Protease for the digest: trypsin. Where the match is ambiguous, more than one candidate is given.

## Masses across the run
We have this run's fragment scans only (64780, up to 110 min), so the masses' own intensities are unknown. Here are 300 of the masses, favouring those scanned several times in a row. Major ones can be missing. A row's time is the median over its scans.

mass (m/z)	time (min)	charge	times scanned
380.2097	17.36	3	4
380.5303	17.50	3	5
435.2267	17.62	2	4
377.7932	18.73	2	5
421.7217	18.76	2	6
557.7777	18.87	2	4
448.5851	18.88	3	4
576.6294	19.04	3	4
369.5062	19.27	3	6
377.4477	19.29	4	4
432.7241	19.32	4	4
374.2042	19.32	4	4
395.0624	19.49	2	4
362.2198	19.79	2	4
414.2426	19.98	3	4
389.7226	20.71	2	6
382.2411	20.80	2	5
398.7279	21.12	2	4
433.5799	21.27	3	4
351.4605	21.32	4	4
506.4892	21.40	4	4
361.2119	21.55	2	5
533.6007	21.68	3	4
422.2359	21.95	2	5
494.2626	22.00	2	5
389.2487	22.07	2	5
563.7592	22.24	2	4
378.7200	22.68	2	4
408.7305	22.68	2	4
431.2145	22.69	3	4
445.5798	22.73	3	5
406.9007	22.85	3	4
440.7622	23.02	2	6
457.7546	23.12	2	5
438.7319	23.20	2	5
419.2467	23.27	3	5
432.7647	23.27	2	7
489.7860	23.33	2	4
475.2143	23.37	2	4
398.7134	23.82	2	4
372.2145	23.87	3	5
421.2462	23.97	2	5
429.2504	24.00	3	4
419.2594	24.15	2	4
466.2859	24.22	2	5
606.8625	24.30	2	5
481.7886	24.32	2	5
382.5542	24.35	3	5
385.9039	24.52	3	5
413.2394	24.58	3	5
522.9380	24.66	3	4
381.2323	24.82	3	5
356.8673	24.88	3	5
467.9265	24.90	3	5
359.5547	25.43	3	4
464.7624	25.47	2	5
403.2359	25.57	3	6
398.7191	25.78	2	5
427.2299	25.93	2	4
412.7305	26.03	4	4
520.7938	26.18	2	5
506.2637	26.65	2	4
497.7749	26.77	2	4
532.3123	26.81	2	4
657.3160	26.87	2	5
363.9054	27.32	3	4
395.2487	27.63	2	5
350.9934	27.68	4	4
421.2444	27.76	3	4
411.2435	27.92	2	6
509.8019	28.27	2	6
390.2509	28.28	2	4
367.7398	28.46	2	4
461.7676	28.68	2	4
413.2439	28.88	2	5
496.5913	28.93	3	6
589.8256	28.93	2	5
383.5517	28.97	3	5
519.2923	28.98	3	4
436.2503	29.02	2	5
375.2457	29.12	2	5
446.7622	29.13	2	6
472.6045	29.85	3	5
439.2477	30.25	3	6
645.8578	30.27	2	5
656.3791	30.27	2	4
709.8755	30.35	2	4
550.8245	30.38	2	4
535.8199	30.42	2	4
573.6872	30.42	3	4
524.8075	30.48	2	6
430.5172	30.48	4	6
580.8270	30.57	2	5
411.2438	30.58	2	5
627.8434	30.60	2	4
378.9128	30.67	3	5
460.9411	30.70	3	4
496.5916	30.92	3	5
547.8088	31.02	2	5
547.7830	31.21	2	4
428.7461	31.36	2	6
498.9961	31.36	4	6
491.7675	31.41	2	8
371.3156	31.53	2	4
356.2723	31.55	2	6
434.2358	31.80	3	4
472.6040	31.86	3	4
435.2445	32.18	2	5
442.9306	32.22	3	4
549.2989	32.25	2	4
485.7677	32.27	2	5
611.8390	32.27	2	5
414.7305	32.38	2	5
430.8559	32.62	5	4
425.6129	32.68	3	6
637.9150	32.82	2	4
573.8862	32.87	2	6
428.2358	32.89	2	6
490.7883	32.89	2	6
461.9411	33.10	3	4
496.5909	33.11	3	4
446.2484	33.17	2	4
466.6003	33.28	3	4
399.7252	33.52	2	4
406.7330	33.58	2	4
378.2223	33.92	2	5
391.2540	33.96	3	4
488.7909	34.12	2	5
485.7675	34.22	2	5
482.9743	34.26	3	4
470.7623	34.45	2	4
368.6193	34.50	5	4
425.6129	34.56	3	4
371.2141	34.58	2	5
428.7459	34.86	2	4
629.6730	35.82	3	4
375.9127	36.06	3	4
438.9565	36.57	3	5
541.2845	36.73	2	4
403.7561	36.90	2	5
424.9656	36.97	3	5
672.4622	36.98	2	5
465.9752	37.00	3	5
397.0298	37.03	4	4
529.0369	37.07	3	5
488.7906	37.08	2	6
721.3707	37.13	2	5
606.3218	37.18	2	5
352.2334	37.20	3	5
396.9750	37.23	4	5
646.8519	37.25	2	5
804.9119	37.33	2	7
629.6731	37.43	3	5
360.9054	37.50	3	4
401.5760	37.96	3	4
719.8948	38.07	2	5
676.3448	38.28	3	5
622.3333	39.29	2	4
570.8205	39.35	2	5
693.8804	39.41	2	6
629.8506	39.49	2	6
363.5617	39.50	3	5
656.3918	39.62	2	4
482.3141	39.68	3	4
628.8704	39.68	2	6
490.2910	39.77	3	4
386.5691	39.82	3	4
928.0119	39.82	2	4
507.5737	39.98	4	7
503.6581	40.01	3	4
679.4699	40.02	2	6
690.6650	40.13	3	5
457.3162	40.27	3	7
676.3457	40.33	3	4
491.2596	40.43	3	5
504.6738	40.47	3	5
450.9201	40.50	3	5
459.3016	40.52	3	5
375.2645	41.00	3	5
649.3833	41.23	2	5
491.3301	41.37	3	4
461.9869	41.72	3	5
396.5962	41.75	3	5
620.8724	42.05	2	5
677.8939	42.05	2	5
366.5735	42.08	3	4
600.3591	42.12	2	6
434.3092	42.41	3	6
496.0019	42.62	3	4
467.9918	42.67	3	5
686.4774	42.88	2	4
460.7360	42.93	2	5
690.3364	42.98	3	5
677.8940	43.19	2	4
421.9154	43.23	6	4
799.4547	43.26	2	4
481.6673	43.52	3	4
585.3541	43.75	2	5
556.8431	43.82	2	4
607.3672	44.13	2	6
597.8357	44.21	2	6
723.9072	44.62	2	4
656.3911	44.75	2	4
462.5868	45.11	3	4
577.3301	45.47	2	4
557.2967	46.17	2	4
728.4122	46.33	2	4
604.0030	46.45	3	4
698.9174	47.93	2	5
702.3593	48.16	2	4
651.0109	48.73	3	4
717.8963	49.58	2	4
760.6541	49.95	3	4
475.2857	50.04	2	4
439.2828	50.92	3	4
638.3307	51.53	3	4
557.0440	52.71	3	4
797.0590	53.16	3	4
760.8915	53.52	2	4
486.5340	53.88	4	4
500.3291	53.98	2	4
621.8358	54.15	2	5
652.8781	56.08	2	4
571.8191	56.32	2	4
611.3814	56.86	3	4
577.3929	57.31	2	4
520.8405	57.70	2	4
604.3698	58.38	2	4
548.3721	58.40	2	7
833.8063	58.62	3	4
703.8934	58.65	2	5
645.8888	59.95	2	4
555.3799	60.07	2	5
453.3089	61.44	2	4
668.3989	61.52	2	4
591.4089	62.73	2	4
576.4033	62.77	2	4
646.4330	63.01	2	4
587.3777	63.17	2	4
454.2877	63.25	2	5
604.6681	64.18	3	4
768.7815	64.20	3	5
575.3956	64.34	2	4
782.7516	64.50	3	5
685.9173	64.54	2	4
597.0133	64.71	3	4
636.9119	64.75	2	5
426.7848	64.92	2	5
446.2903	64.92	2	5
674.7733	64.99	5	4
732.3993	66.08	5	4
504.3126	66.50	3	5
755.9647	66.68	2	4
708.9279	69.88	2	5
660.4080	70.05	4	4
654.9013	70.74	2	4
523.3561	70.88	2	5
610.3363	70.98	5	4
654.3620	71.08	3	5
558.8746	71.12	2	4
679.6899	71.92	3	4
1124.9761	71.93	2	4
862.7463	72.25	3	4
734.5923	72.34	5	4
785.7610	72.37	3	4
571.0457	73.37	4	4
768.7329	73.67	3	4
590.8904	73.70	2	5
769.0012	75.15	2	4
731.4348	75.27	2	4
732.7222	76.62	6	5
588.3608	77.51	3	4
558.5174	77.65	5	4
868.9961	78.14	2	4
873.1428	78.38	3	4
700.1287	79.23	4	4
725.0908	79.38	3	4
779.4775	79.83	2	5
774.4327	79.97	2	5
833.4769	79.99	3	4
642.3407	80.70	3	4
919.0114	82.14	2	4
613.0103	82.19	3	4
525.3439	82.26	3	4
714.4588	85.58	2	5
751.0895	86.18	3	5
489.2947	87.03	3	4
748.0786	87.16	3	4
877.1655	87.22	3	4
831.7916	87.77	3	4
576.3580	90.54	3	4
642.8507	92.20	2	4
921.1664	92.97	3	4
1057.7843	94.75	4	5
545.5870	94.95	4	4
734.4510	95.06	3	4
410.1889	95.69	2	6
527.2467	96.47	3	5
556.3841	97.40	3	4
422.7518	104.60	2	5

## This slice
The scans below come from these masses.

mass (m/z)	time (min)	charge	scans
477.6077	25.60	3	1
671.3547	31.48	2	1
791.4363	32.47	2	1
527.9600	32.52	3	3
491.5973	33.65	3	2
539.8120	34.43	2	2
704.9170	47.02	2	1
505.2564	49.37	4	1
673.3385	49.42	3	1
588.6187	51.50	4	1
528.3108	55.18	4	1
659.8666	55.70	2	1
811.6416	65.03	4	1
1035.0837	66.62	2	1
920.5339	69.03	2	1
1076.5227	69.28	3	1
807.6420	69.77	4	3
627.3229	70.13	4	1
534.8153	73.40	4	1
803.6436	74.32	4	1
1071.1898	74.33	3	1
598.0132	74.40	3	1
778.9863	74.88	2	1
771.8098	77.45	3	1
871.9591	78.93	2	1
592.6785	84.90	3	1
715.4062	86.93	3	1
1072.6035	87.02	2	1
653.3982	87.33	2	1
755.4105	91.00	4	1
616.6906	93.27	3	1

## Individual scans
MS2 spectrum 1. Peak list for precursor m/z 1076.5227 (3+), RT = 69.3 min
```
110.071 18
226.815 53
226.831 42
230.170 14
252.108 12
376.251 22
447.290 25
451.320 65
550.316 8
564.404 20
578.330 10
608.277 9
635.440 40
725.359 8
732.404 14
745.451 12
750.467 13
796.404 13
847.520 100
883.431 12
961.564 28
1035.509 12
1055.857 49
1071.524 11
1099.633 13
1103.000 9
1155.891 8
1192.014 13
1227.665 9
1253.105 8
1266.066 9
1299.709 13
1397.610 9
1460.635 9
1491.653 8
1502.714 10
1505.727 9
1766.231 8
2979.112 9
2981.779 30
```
Ions assigned: 110.071: imm H, 252.108: HN internal, 376.251: b1, 447.290: b2, 451.320: y1, 564.404: y2, 578.330: b3, 635.440: y3, 725.359: b4, 732.404: b5-CH4SO, 750.467: y4, 796.404: b5, 847.520: y5, 883.431: b6, 961.564: y6, 1035.509: b8-CH4SO, 1227.665: y8
Sequence: [+304.2071]-AAMM[+15.9949]ASSEGGMDIEEVAEHNPDAIK[+304.2071] [95%]

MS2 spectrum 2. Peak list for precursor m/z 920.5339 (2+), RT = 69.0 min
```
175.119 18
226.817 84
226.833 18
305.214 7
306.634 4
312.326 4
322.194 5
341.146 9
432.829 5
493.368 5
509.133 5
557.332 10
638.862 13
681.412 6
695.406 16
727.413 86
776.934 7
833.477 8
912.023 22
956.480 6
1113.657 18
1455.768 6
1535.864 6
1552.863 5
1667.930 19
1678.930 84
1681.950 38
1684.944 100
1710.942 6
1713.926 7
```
Ions assigned: 175.119: y1, 305.214: whole tag, 557.332: b4++, 638.862: b5++, 695.406: b6++, 727.413: y5, 776.934: b7++, 833.477: b8++, 912.023: prec-NH3++, 956.480: y7, 1113.657: b4, 1552.863: b7
Sequence: [+304.2071]-FK[+304.2071]NDYLYLR [98%]

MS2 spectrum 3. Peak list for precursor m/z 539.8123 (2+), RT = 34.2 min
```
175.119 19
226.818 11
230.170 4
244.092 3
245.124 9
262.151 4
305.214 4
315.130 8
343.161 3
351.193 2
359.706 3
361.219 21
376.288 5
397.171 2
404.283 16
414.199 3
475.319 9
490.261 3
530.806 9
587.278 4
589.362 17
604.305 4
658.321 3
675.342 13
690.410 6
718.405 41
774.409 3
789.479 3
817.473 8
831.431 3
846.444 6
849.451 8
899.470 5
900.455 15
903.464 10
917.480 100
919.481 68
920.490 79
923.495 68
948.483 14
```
Ions assigned: 175.119: y1, 245.124: y2-NH3, 262.151: y2, 305.214: whole tag, 315.130: ANE internal, 343.161: NEV internal, 361.219: y3, 376.288: a1, 404.283: b1, 414.199: ANEV internal, 475.319: b2, 490.261: y4, 530.806: prec-H2O++, 587.278: y5-NH3, 589.362: b3, 604.305: y5, 658.321: y6-NH3, 675.342: y6, 690.410: a4, 718.405: b4, 789.479: a5, 817.473: b5
Sequence: [+304.2071]-VANEVSR [99%]

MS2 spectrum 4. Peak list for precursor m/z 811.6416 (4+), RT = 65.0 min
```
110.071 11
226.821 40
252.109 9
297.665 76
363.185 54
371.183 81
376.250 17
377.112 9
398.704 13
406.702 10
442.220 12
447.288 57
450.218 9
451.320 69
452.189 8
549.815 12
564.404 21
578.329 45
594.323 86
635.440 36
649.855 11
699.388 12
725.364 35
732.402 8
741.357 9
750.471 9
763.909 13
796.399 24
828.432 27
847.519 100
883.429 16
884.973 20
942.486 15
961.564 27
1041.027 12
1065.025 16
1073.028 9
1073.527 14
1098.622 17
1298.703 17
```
Compared with scan 1, this peptide measures about 15.99 Da heavier. Shared peaks include scan 1's b5, b6, y1, y2, y3, y4, y5 and y6. Moved by the same mass: scan 1's b3 to 594.323.
Ions assigned: 110.071: imm H, 252.109: HN internal, 376.250: b1, 377.112: GGM[+15.9949]D internal, 447.288: b2, 451.320: y1, 452.189: AEHN internal, 549.815: y7++, 564.404: y2, 594.323: b3, 635.440: y3, 649.855: y9++, 699.388: y10++, 725.364: b4, 732.402: b5-CH4SO, 750.471: y4, 763.909: y11++, 796.399: b5, 828.432: y12++, 847.519: y5, 883.429: b6, 884.973: y13++, 942.486: y14++, 961.564: y6, 1041.027: y17-CH4SO++, 1073.028: y17++, 1073.527: y17++ iso1, 1098.622: y7, 1298.703: y9
Sequence: [+304.2071]-AAM[+15.9949]MASSEGGM[+15.9949]DIEEVAEHNPDAIK[+304.2071] [60%]; else [+304.2071]-AAMM[+15.9949]ASSEGGM[+15.9949]DIEEVAEHNPDAIK[+304.2071] [35%]

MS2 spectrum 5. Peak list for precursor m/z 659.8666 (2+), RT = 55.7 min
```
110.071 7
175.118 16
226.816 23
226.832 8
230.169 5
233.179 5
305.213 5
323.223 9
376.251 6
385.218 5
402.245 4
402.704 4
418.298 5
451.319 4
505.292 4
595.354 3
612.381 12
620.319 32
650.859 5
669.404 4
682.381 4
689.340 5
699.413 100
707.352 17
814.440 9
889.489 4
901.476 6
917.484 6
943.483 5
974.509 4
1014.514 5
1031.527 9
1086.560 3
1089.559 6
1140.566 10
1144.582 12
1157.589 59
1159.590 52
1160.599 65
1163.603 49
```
Ions assigned: 175.118: y1, 305.213: whole tag, 376.251: b1, 385.218: y4-NH3, 402.245: y4, 505.292: b2, 595.354: y6-NH3, 612.381: y6, 620.319: b3, 650.859: prec-H2O++, 682.381: y7-NH3, 689.340: b4-H2O, 699.413: y7, 707.352: b4, 814.440: y8, 889.489: a6, 917.484: b6, 943.483: y9, 974.509: b7, 1031.527: b8
Sequence: [+304.2071]-AEDSPLGGLR [99%]

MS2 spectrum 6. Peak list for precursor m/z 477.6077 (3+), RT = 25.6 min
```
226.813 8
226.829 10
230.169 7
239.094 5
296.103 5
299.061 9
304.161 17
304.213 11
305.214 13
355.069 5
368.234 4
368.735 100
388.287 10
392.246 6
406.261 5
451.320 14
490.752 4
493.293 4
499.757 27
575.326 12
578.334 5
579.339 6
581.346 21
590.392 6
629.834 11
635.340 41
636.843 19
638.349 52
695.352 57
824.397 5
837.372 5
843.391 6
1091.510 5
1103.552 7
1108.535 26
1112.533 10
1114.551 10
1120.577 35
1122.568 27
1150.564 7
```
Ions assigned: 304.213: y2++, 305.214: whole tag, 368.735: y3++, 392.246: b1, 451.320: y1, 490.752: b6++, 493.293: b2, 590.392: y2-NH3, 695.352: b4, 824.397: b5
Sequence: [+304.2071]-STSDERK[+304.2071] [98%]

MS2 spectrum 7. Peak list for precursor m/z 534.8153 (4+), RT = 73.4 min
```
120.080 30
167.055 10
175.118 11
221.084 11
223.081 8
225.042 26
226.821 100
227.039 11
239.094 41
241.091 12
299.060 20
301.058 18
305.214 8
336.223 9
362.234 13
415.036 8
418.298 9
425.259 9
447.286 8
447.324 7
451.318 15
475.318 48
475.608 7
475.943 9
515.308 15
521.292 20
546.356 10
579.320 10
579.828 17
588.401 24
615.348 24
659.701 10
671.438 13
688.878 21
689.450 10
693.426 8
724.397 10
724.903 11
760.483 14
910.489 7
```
Ions assigned: 120.080: imm F, 175.118: y1, 305.214: whole tag, 362.234: b1, 425.259: y3, 447.324: a2, 475.318: b2, 515.308: y6++, 579.828: y7++, 588.401: b3, 615.348: y8++, 671.438: b4-H2O, 688.878: y9++, 689.450: b4, 724.397: y10++, 724.903: y10++ iso1, 760.483: b5
Sequence: [+304.2071]-GLLTAFAEGK[+304.2071]DIHR [99%]

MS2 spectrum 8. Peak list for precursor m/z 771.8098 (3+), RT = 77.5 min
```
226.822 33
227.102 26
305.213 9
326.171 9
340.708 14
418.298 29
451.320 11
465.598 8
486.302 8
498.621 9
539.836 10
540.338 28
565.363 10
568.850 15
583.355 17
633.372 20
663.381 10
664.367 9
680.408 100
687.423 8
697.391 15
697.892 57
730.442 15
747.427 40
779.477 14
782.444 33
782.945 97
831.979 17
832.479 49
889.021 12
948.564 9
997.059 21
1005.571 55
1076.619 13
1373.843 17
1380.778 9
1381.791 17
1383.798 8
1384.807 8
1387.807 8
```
Ions assigned: 305.213: whole tag, 418.298: b1, 687.423: y10++, 730.442: b4, 948.564: y15++, 1373.843: y10
Sequence: [+304.2071]-LPSQPLPIIGSGK[+304.2071]IER [60%]

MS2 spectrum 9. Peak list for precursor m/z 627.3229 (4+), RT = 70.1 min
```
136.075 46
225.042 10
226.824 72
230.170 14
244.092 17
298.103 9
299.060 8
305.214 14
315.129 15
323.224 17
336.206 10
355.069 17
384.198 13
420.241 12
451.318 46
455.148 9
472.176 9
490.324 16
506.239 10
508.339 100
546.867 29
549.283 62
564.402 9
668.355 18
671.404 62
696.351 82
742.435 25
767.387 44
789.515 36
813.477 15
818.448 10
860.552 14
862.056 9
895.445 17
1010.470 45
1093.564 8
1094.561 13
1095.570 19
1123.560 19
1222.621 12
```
Ions assigned: 136.075: imm Y, 244.092: QD internal, 305.214: whole tag, 315.129: AQD internal, 336.206: y3++, 420.241: b1, 451.318: y1, 472.176: NNNE internal, 508.339: y2, 549.283: b2, 668.355: a3, 671.404: y3, 696.351: b3, 742.435: y4, 767.387: b4, 813.477: y5, 895.445: b5, 1010.470: b6, 1123.560: b7, 1222.621: b8
Sequence: [+304.2071]-DEFAQDLVNNNEAAYGK[+304.2071] [99%]

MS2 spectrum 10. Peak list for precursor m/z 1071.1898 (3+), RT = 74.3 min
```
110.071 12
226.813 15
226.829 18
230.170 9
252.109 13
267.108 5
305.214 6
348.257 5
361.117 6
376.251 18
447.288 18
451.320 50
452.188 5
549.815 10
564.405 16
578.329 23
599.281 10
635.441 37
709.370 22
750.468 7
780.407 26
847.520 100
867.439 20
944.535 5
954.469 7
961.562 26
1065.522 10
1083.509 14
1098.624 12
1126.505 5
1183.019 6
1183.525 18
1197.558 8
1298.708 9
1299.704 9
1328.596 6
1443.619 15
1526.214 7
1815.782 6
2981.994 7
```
Against scan 1, this peptide measures about 16.00 Da lighter. The peaks in common include scan 1's b2, b3, y1, y2, y3, y4, y5 and y6. Shifted by that mass: that scan's b4 to 709.370, b5 to 780.407, b6 to 867.439.
Ions assigned: 110.071: imm H, 252.109: HN internal, 267.108: EH internal, 305.214: whole tag, 348.257: a1, 361.117: GGMD internal, 376.251: b1, 447.288: b2, 451.320: y1, 452.188: AEHN internal, 549.815: y7++, 564.405: y2, 578.329: b3, 635.441: y3, 709.370: b4, 750.468: y4, 780.407: b5, 847.520: y5, 867.439: b6, 944.535: y6-NH3, 954.469: b7, 961.562: y6, 1065.522: prec-NH3+++, 1083.509: b8, 1098.624: y7, 1183.019: b20++, 1197.558: b10, 1298.708: y9, 1299.704: y9 iso1, 1328.596: b11, 1443.619: b12
Sequence: [+304.2071]-AAMMASSEGGMDIEEVAEHNPDAIK[+304.2071] [99%]

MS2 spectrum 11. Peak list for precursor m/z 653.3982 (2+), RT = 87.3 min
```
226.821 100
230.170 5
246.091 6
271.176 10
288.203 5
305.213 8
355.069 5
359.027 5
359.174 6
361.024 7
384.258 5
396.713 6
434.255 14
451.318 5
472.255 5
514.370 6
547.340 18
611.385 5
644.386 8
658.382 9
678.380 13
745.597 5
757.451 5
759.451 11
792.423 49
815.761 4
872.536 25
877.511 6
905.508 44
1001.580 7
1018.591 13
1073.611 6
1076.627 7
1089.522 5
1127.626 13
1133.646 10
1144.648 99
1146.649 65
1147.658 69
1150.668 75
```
Ions assigned: 271.176: y2-NH3, 288.203: y2, 305.213: whole tag, 359.174: LMN internal, 384.258: y3-NH3, 434.255: b1, 472.255: LMNL internal, 514.370: y4, 547.340: b2, 611.385: y5-NH3, 644.386: prec-H2O++, 678.380: b3, 759.451: y6, 792.423: b4, 872.536: y7, 877.511: a5, 905.508: b5, 1018.591: b6
Sequence: [+304.2071]-ELMNLILR [99%]

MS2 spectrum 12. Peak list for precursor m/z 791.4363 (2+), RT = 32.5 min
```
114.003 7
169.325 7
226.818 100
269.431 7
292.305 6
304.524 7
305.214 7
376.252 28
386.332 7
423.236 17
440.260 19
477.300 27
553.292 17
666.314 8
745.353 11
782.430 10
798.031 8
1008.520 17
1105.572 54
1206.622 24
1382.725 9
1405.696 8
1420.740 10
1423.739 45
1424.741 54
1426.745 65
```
Ions assigned: 305.214: whole tag, 376.252: b1, 423.236: y4-NH3, 440.260: y4, 477.300: b2, 553.292: y11++, 782.430: prec-H2O++, 1008.520: y10, 1105.572: y11, 1206.622: y12
Sequence: [+304.2071]-ATPPQSGAQPPAR [90%]

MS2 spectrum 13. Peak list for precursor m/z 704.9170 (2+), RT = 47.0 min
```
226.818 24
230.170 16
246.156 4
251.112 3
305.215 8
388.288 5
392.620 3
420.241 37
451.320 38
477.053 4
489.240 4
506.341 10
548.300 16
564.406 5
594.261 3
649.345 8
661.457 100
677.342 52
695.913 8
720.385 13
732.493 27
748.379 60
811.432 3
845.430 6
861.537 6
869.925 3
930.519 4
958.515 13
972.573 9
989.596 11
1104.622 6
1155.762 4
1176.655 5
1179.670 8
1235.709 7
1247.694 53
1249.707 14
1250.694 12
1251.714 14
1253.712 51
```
Ions assigned: 305.215: whole tag, 420.241: b1, 451.320: y1, 548.300: b2, 564.406: y2, 649.345: a3, 661.457: y3, 677.342: b3, 695.913: prec-H2O++, 720.385: a4, 732.493: y4, 748.379: b4, 845.430: b5, 861.537: y5, 930.519: a6, 958.515: b6, 972.573: y6-NH3, 989.596: y6
Sequence: [+304.2071]-DQEAPLK[+304.2071] [99%]

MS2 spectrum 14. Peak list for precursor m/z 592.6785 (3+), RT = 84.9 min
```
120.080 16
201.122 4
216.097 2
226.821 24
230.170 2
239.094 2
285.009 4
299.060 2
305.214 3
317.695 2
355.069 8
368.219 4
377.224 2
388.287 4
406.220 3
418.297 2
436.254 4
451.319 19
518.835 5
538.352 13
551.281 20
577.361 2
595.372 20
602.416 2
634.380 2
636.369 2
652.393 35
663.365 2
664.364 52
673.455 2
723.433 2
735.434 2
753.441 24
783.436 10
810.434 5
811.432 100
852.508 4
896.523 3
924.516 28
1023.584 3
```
Ions assigned: 120.080: imm F, 201.122: VT internal, 216.097: TGG internal, 305.214: whole tag, 317.695: y4-H2O++, 368.219: y5-H2O++, 377.224: y5++, 436.254: b1, 451.319: y1, 538.352: y2, 551.281: b2, 577.361: y3-H2O, 595.372: y3, 634.380: y4-H2O, 636.369: a3, 652.393: y4, 664.364: b3, 735.434: y5-H2O, 753.441: y5, 783.436: a4, 811.432: b4, 852.508: y6, 896.523: a5, 924.516: b5, 1023.584: b6
Sequence: [+304.2071]-MDLFIVTGGSK[+304.2071] [99%]

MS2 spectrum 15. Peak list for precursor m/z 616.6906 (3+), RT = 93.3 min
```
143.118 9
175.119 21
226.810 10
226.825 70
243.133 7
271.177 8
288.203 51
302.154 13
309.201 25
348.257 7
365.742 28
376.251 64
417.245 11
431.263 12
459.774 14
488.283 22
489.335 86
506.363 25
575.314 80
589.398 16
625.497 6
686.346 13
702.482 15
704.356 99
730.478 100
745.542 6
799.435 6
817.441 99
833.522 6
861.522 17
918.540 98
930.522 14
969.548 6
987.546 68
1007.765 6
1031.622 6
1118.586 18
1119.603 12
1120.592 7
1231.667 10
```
Ions assigned: 175.119: y1, 243.133: LE internal, 271.177: y2-NH3, 288.203: y2, 302.154: LMG internal, 348.257: a1, 376.251: b1, 417.245: y3, 488.283: y4, 489.335: b2, 575.314: y5, 589.398: a3, 686.346: y6-H2O, 702.482: a4, 704.356: y6, 730.478: b4, 799.435: y7-H2O, 817.441: y7, 833.522: a5, 861.522: b5, 918.540: b6, 930.522: y8, 987.546: y9, 1031.622: b7, 1118.586: y10, 1231.667: y11
Sequence: [+304.2071]-ALQLMGILESAELR [99%]

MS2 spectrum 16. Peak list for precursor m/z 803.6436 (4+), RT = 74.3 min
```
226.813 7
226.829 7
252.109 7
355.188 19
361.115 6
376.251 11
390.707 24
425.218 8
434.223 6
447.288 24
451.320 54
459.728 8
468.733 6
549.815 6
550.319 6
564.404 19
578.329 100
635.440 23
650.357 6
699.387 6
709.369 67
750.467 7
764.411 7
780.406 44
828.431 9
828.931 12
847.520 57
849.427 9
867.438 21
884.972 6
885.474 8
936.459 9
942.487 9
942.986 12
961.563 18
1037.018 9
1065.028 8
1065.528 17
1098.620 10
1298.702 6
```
The same neutral mass as scan 10, at another charge and at about the same time. The peaks in common include that scan's y2, y3, y4, y5, y6, y7, y7++ and y9.
Ions assigned: 252.109: HN internal, 361.115: GGMD internal, 376.251: b1, 447.288: b2, 451.320: y1, 549.815: y7++, 550.319: y7++ iso1, 564.404: y2, 578.329: b3, 635.440: y3, 699.387: y10++, 709.369: b4, 750.467: y4, 780.406: b5, 828.431: y12++, 828.931: y12++ iso1, 847.520: y5, 849.427: b6-H2O, 867.438: b6, 884.972: y13++, 885.474: y13++ iso1, 936.459: b7-H2O, 942.487: y14++, 942.986: y14++ iso1, 961.563: y6, 1065.028: y17++, 1065.528: y17++ iso1, 1098.620: y7, 1298.702: y9
Sequence: [+304.2071]-AAMMASSEGGMDIEEVAEHNPDAIK[+304.2071] [99%]

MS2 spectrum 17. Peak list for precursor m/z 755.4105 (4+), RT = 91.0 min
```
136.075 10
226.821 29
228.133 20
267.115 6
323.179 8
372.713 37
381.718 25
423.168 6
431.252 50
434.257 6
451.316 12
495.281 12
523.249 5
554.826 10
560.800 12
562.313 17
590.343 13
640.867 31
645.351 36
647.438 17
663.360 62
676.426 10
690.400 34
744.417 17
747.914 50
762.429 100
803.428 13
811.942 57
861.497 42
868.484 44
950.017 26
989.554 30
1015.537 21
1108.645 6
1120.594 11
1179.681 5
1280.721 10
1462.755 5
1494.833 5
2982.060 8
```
Ions assigned: 136.075: imm Y, 228.133: VQ internal, 423.168: QMY internal, 434.257: b1, 451.316: y1, 554.826: y7++, 562.313: b3, 590.343: y8++, 640.867: y9++, 645.351: b4-H2O, 647.438: y3, 663.360: b4, 690.400: y10++, 744.417: b5-H2O, 747.914: y11++, 762.429: b5, 803.428: y12-NH3++, 811.942: y12++, 861.497: b6, 868.484: y13++, 950.017: y14++, 989.554: b7, 1015.537: y15++, 1108.645: y7, 1120.594: b8, 1179.681: y8, 1280.721: y9, 1494.833: y11
Sequence: [+304.2071]-EGATVVQMYLQDVTASMSRPVK[+304.2071] [99%]

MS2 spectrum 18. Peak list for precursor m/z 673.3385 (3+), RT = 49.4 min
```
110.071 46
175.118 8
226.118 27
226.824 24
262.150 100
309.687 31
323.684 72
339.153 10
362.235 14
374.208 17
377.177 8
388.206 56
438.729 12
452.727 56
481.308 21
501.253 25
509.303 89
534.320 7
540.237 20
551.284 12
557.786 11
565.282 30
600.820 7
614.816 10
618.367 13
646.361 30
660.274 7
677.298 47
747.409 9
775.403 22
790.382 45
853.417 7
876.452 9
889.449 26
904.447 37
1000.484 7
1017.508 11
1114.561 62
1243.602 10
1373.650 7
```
Ions assigned: 110.071: imm H, 175.118: y1, 226.118: PQ internal, 262.150: y2, 323.684: b3++, 339.153: y5++, 362.235: b1, 377.177: y3, 388.206: b4++, 452.727: b5++, 481.308: a2, 501.253: b6++, 509.303: b2, 540.237: y4, 557.786: y9++, 565.282: b7++, 614.816: b8++, 618.367: a3, 646.361: b3, 660.274: y5-NH3, 677.298: y5, 747.409: a4, 775.403: b4, 790.382: y6, 876.452: a5, 889.449: y7, 904.447: b5, 1000.484: y8-NH3, 1017.508: y8, 1114.561: y9, 1243.602: y10
Sequence: [+304.2071]-GFHEEPQVLHYDSR [99%]

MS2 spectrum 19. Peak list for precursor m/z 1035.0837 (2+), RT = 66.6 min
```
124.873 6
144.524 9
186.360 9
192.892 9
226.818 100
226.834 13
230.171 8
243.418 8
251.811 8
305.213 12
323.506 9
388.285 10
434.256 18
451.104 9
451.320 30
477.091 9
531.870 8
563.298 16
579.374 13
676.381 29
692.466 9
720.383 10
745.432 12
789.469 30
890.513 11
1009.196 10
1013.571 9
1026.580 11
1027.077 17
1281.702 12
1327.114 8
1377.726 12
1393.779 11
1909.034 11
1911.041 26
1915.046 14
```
Ions assigned: 305.213: whole tag, 434.256: b1, 451.320: y1, 563.298: b2, 579.374: y2, 676.381: b3, 692.466: y3, 745.432: y10-NH3++, 789.469: b4, 890.513: b5, 1026.580: prec-NH3++, 1027.077: prec-NH3++ iso1, 1377.726: b9, 1393.779: y9
Sequence: [+304.2071]-EELLTTQEELQK[+304.2071] [99%]

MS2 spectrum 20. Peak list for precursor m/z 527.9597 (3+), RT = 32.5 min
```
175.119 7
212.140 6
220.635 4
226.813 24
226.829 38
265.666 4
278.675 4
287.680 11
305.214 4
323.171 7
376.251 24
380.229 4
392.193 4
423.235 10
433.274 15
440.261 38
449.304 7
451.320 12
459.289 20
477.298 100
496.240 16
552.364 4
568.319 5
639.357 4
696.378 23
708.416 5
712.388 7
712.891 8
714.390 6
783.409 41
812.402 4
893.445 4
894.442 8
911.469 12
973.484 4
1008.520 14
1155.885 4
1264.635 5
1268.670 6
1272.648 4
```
The same neutral mass as scan 12, in a different charge state and at about the same time. The peaks in common include scan 12's b1, b2, y4 and y10.
Ions assigned: 175.119: y1, 220.635: y4++, 305.214: whole tag, 323.171: PPQ internal, 376.251: b1, 423.235: y4-NH3, 440.261: y4, 449.304: a2, 459.289: b2-H2O, 477.298: b2, 568.319: y5, 639.357: y6, 696.378: y7, 783.409: y8, 894.442: y9-NH3, 911.469: y9, 1008.520: y10
Sequence: [+304.2071]-ATPPQSGAQPPAR [99%]

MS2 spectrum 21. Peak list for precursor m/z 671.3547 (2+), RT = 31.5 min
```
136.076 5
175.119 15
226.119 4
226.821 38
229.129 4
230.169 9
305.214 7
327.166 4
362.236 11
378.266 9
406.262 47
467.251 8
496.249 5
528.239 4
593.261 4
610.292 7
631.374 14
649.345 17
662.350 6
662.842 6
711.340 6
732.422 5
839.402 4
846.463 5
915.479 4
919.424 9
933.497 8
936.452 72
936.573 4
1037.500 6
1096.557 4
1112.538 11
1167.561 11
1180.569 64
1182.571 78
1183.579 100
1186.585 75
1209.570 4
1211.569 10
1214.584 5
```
Ions assigned: 136.076: imm Y, 175.119: y1, 229.129: y2-NH3, 305.214: whole tag, 327.166: PQT internal, 378.266: a1, 406.262: b1, 496.249: y4, 528.239: PQTNS internal, 593.261: y5-NH3, 610.292: y5, 631.374: b3, 662.350: prec-H2O++, 662.842: prec-NH3++, 711.340: y6, 732.422: b4, 839.402: y7, 846.463: b5, 915.479: b6-H2O, 919.424: y8-NH3, 933.497: b6, 936.452: y8, 1096.557: b7
Sequence: [+304.2071]-TPQTNSYAR [99%]

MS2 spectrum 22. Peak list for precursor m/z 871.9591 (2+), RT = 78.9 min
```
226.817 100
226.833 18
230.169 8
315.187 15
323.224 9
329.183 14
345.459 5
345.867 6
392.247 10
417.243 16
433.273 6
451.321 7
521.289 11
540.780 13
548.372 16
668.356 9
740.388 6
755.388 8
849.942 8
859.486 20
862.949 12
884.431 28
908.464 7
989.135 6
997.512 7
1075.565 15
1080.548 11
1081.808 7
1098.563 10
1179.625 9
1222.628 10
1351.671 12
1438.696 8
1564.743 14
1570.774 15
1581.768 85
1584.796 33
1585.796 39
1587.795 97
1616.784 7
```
Ions assigned: 392.247: b1, 417.243: y3, 521.289: b2, 668.356: b3, 755.388: b4, 859.486: y7, 862.949: prec-H2O++, 884.431: b5, 997.512: b6, 1075.565: y9, 1080.548: b7-H2O, 1098.563: b7, 1179.625: b8-H2O, 1222.628: y10, 1351.671: y11
Sequence: [+304.2071]-SEFSELTVELER [99%]

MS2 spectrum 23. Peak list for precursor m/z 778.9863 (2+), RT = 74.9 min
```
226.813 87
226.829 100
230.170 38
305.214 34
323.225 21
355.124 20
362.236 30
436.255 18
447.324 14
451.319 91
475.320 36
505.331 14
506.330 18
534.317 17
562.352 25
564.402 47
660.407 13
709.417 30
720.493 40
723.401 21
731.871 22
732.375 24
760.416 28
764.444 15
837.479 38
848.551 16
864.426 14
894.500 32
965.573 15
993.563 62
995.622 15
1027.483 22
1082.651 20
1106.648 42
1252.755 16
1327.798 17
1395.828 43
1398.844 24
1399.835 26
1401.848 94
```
Ions assigned: 305.214: whole tag, 362.236: b1, 447.324: a2, 451.319: y1, 475.320: b2, 562.352: b3, 564.402: y2, 709.417: b4, 720.493: y4, 837.479: b5, 848.551: y5, 894.500: b6, 965.573: a7, 993.563: b7, 995.622: y6, 1082.651: y7, 1106.648: b8
Sequence: [+304.2071]-GISFQGVIK[+304.2071] [99%]

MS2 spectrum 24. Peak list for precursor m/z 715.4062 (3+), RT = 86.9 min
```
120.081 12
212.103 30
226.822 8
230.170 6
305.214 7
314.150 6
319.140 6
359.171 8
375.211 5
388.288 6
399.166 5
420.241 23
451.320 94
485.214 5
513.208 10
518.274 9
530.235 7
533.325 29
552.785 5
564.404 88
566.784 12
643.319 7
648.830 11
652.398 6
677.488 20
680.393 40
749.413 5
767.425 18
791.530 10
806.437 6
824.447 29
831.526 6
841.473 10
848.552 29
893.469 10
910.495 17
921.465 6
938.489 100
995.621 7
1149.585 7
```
Ions assigned: 120.081: imm F, 212.103: NP internal, 305.214: whole tag, 319.140: NFG internal, 359.171: PNF internal, 420.241: b1, 451.320: y1, 530.235: PNFGN internal, 533.325: b2, 564.404: y2, 643.319: PNFGNL internal, 652.398: a3, 677.488: y3, 680.393: b3, 749.413: b4-H2O, 767.425: b4, 791.530: y4, 806.437: y12++, 824.447: b5, 831.526: y5-NH3, 848.552: y5, 910.495: a6, 921.465: b6-NH3, 938.489: b6, 995.621: y6, 1149.585: b8
Sequence: [+304.2071]-DLFSGNPNFGNLLK[+304.2071] [99%]

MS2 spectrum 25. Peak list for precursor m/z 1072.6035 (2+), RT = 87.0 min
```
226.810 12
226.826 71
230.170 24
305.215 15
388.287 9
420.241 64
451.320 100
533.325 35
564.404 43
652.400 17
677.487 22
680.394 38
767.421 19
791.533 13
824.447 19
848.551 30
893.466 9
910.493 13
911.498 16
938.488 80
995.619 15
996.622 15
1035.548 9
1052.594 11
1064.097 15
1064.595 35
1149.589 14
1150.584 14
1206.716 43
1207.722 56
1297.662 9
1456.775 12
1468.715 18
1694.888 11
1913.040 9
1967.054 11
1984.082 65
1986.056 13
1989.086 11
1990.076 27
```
Same neutral mass as scan 24, at another charge and at about the same time. Shared peaks include scan 24's b6, b8, y1, y2, y3, y4, y5 and y6.
Ions assigned: 305.215: whole tag, 420.241: b1, 451.320: y1, 533.325: b2, 564.404: y2, 652.400: a3, 677.487: y3, 680.394: b3, 767.421: b4, 791.533: y4, 824.447: b5, 848.551: y5, 910.493: a6, 938.488: b6, 995.619: y6, 996.622: y6 iso1, 1035.548: b7, 1064.097: prec-NH3++, 1064.595: prec-NH3++ iso1, 1149.589: b8, 1150.584: b8 iso1, 1206.716: y8, 1207.722: y8 iso1
Sequence: [+304.2071]-DLFSGNPNFGNLLK[+304.2071] [99%]

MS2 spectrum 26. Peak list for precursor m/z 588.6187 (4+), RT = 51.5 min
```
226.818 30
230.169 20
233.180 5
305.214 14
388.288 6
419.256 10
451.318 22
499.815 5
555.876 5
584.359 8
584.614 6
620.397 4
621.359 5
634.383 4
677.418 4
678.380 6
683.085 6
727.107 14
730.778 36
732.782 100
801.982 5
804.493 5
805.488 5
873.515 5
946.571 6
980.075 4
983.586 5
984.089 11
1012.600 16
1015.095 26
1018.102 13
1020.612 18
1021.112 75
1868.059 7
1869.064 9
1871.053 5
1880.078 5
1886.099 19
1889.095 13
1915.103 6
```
Ions assigned: 305.214: whole tag, 419.256: b1, 451.318: y1, 499.815: b3++, 555.876: y4++, 584.359: prec-NH3++++, 584.614: prec-NH3++++ iso1, 620.397: y5++, 621.359: b5++, 634.383: b8+++, 677.418: y6++, 678.380: b6++
Sequence: [+304.2071]-NFK[+304.2071]NENLK[+304.2071]K[+304.2071] [90%]

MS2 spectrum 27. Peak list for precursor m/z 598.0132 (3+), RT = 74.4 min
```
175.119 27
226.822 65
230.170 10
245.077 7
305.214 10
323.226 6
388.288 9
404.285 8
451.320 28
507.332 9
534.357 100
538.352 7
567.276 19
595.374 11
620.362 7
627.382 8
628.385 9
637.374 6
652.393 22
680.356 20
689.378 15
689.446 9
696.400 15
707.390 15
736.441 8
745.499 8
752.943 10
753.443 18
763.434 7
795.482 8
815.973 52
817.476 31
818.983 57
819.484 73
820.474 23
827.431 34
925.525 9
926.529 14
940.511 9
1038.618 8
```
Against scan 14, the neutral mass is about 16.00 Da heavier. Shared peaks include scan 14's y1, y2, y3, y4 and y5. Moved by the same mass: scan 14's b2 to 567.276, b3 to 680.356, b4 to 827.431, b5 to 940.511.
Ions assigned: 305.214: whole tag, 451.320: y1, 538.352: y2, 567.276: b2, 595.374: y3, 652.393: y4, 680.356: b3, 753.443: y5, 763.434: b4-CH4SO, 827.431: b4, 940.511: b5
Sequence: [+304.2071]-M[+15.9949]DLFIVTGGSK[+304.2071] [90%]

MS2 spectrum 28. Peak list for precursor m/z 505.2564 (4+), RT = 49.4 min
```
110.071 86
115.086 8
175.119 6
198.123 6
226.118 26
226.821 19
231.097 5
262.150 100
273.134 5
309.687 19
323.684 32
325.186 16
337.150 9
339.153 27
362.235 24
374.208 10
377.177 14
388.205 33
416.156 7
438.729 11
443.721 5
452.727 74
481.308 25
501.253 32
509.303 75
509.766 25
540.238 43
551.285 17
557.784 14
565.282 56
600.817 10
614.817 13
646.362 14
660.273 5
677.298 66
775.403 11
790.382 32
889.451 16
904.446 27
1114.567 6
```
Same neutral mass as scan 18, at another charge and at about the same time. Recurring here: that scan's y3, y4, y5, y5++, y6, y7, y9 and y9++.
Ions assigned: 110.071: imm H, 175.119: y1, 198.123: PQ-CO internal, 226.118: PQ internal, 262.150: y2, 323.684: b3++, 325.186: PQV internal, 339.153: y5++, 362.235: b1, 377.177: y3, 388.205: b4++, 416.156: HYD internal, 443.721: b5-H2O++, 452.727: b5++, 481.308: a2, 501.253: b6++, 509.303: b2, 540.238: y4, 557.784: y9++, 565.282: b7++, 614.817: b8++, 646.362: b3, 660.273: y5-NH3, 677.298: y5, 775.403: b4, 790.382: y6, 889.451: y7, 904.446: b5, 1114.567: y9
Sequence: [+304.2071]-GFHEEPQVLHYDSR [99%]

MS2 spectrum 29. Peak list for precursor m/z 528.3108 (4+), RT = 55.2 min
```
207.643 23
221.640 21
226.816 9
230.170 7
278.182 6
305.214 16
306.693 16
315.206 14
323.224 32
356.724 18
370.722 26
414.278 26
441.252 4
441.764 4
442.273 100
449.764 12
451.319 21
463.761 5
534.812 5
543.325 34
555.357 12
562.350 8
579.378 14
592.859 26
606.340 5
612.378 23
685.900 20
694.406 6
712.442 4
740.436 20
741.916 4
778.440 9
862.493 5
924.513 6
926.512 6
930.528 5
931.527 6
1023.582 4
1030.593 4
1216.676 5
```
Ions assigned: no assignments
Sequence: no peptide assigned

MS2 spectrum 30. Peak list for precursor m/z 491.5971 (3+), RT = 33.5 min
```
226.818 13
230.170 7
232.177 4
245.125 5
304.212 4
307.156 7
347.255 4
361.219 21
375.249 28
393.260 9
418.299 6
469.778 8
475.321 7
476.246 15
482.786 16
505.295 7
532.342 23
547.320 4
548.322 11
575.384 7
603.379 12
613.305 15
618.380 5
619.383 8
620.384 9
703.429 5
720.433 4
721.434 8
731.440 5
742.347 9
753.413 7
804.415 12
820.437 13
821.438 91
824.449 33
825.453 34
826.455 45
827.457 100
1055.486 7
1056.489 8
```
Ions assigned: 307.156: y5++, 361.219: y3, 418.299: b1, 475.321: b2, 476.246: y4, 532.342: b3, 575.384: a4, 603.379: b4, 613.305: y5, 731.440: b5, 742.347: y6, 1055.486: y10, 1056.489: y10 iso1
Sequence: [+304.2071]-LGGAQQ[+0.9840]HDSVR [99%]

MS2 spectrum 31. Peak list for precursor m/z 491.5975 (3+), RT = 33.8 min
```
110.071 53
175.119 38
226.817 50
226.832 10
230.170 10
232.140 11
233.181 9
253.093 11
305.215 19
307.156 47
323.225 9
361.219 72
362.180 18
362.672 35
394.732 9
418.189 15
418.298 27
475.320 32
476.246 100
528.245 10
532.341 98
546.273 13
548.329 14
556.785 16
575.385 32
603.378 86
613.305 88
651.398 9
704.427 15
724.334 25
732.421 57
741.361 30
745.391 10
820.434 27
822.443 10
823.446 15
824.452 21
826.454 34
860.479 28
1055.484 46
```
Same precursor as scan 30 and at about the same time. A modification may sit on another residue here, which would move the fragments between the two sites. Recurring here: scan 30's b2, b3, b4, y3, y4, y5, y5++ and y10.
Ions assigned: 110.071: imm H, 175.119: y1, 253.093: HD internal, 305.215: whole tag, 307.156: y5++, 361.219: y3, 362.180: y6-H2O++, 362.672: y6-NH3++, 418.298: b1, 475.320: b2, 476.246: y4, 528.245: y10++, 532.341: b3, 556.785: b8++, 575.385: a4, 603.378: b4, 613.305: y5, 704.427: a5, 724.334: y6-NH3, 732.421: b5, 741.361: y6, 860.479: b6, 1055.484: y10
Sequence: [+304.2071]-LGGAQ[+0.9840]QHDSVR [99%]

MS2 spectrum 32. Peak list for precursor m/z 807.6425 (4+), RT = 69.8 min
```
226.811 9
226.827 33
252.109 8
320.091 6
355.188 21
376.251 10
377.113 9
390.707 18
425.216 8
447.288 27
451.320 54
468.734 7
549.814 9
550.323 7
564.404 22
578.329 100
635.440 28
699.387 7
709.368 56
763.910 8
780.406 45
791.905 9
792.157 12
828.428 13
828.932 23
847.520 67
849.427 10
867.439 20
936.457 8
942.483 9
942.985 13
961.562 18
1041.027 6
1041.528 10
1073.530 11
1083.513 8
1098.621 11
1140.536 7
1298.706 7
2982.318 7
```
The same neutral mass as scan 1, in a different charge state and at about the same time. A modification may sit on another residue here, which would move the fragments between the two sites. Shared peaks include scan 1's b1, b2, b3, y1, y2, y3, y5 and y6.
Ions assigned: 252.109: HN internal, 320.091: GM[+15.9949]D internal, 376.251: b1, 377.113: GGM[+15.9949]D internal, 447.288: b2, 451.320: y1, 549.814: y7++, 564.404: y2, 578.329: b3, 635.440: y3, 699.387: y10++, 709.368: b4, 763.910: y11++, 780.406: b5, 828.428: y12++, 828.932: y12++ iso1, 847.520: y5, 849.427: b6-H2O, 867.439: b6, 936.457: b7-H2O, 942.483: y14++, 942.985: y14++ iso1, 961.562: y6, 1083.513: b8, 1098.621: y7, 1140.536: b9, 1298.706: y9
Sequence: [+304.2071]-AAMMASSEGGM[+15.9949]DIEEVAEHNPDAIK[+304.2071] [99%]

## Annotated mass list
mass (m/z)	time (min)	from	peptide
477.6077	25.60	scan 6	[+304.2071]-STSDERK[+304.2071]
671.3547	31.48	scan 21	[+304.2071]-TPQTNSYAR
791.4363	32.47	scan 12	[+304.2071]-ATPPQSGAQPPAR
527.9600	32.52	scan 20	[+304.2071]-ATPPQSGAQPPAR
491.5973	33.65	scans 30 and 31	[+304.2071]-LGGAQ[+0.9840]QHDSVR
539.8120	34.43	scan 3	[+304.2071]-VANEVSR
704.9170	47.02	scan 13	[+304.2071]-DQEAPLK[+304.2071]
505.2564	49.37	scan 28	[+304.2071]-GFHEEPQVLHYDSR
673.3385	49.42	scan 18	[+304.2071]-GFHEEPQVLHYDSR
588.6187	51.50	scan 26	[+304.2071]-NFK[+304.2071]NENLK[+304.2071]K[+304.2071]
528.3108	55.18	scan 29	unlabelled
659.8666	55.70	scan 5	[+304.2071]-AEDSPLGGLR
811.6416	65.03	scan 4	[+304.2071]-AAM[+15.9949]MASSEGGM[+15.9949]DIEEVAEHNPDAIK[+304.2071] (site uncertain)
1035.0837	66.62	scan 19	[+304.2071]-EELLTTQEELQK[+304.2071]
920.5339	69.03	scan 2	[+304.2071]-FK[+304.2071]NDYLYLR
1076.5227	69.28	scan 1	[+304.2071]-AAMM[+15.9949]ASSEGGMDIEEVAEHNPDAIK[+304.2071]
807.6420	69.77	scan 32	[+304.2071]-AAMMASSEGGM[+15.9949]DIEEVAEHNPDAIK[+304.2071]
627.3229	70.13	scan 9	[+304.2071]-DEFAQDLVNNNEAAYGK[+304.2071]
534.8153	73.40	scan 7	[+304.2071]-GLLTAFAEGK[+304.2071]DIHR
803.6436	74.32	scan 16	[+304.2071]-AAMMASSEGGMDIEEVAEHNPDAIK[+304.2071]
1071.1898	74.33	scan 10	[+304.2071]-AAMMASSEGGMDIEEVAEHNPDAIK[+304.2071]
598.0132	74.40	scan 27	[+304.2071]-M[+15.9949]DLFIVTGGSK[+304.2071]
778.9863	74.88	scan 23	[+304.2071]-GISFQGVIK[+304.2071]
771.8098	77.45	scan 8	[+304.2071]-LPSQPLPIIGSGK[+304.2071]IER (uncertain)
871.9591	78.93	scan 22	[+304.2071]-SEFSELTVELER
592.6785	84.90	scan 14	[+304.2071]-MDLFIVTGGSK[+304.2071]
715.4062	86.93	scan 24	[+304.2071]-DLFSGNPNFGNLLK[+304.2071]
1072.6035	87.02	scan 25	[+304.2071]-DLFSGNPNFGNLLK[+304.2071]
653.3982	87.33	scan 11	[+304.2071]-ELMNLILR
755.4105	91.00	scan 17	[+304.2071]-EGATVVQMYLQDVTASMSRPVK[+304.2071]
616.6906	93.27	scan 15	[+304.2071]-ALQLMGILESAELR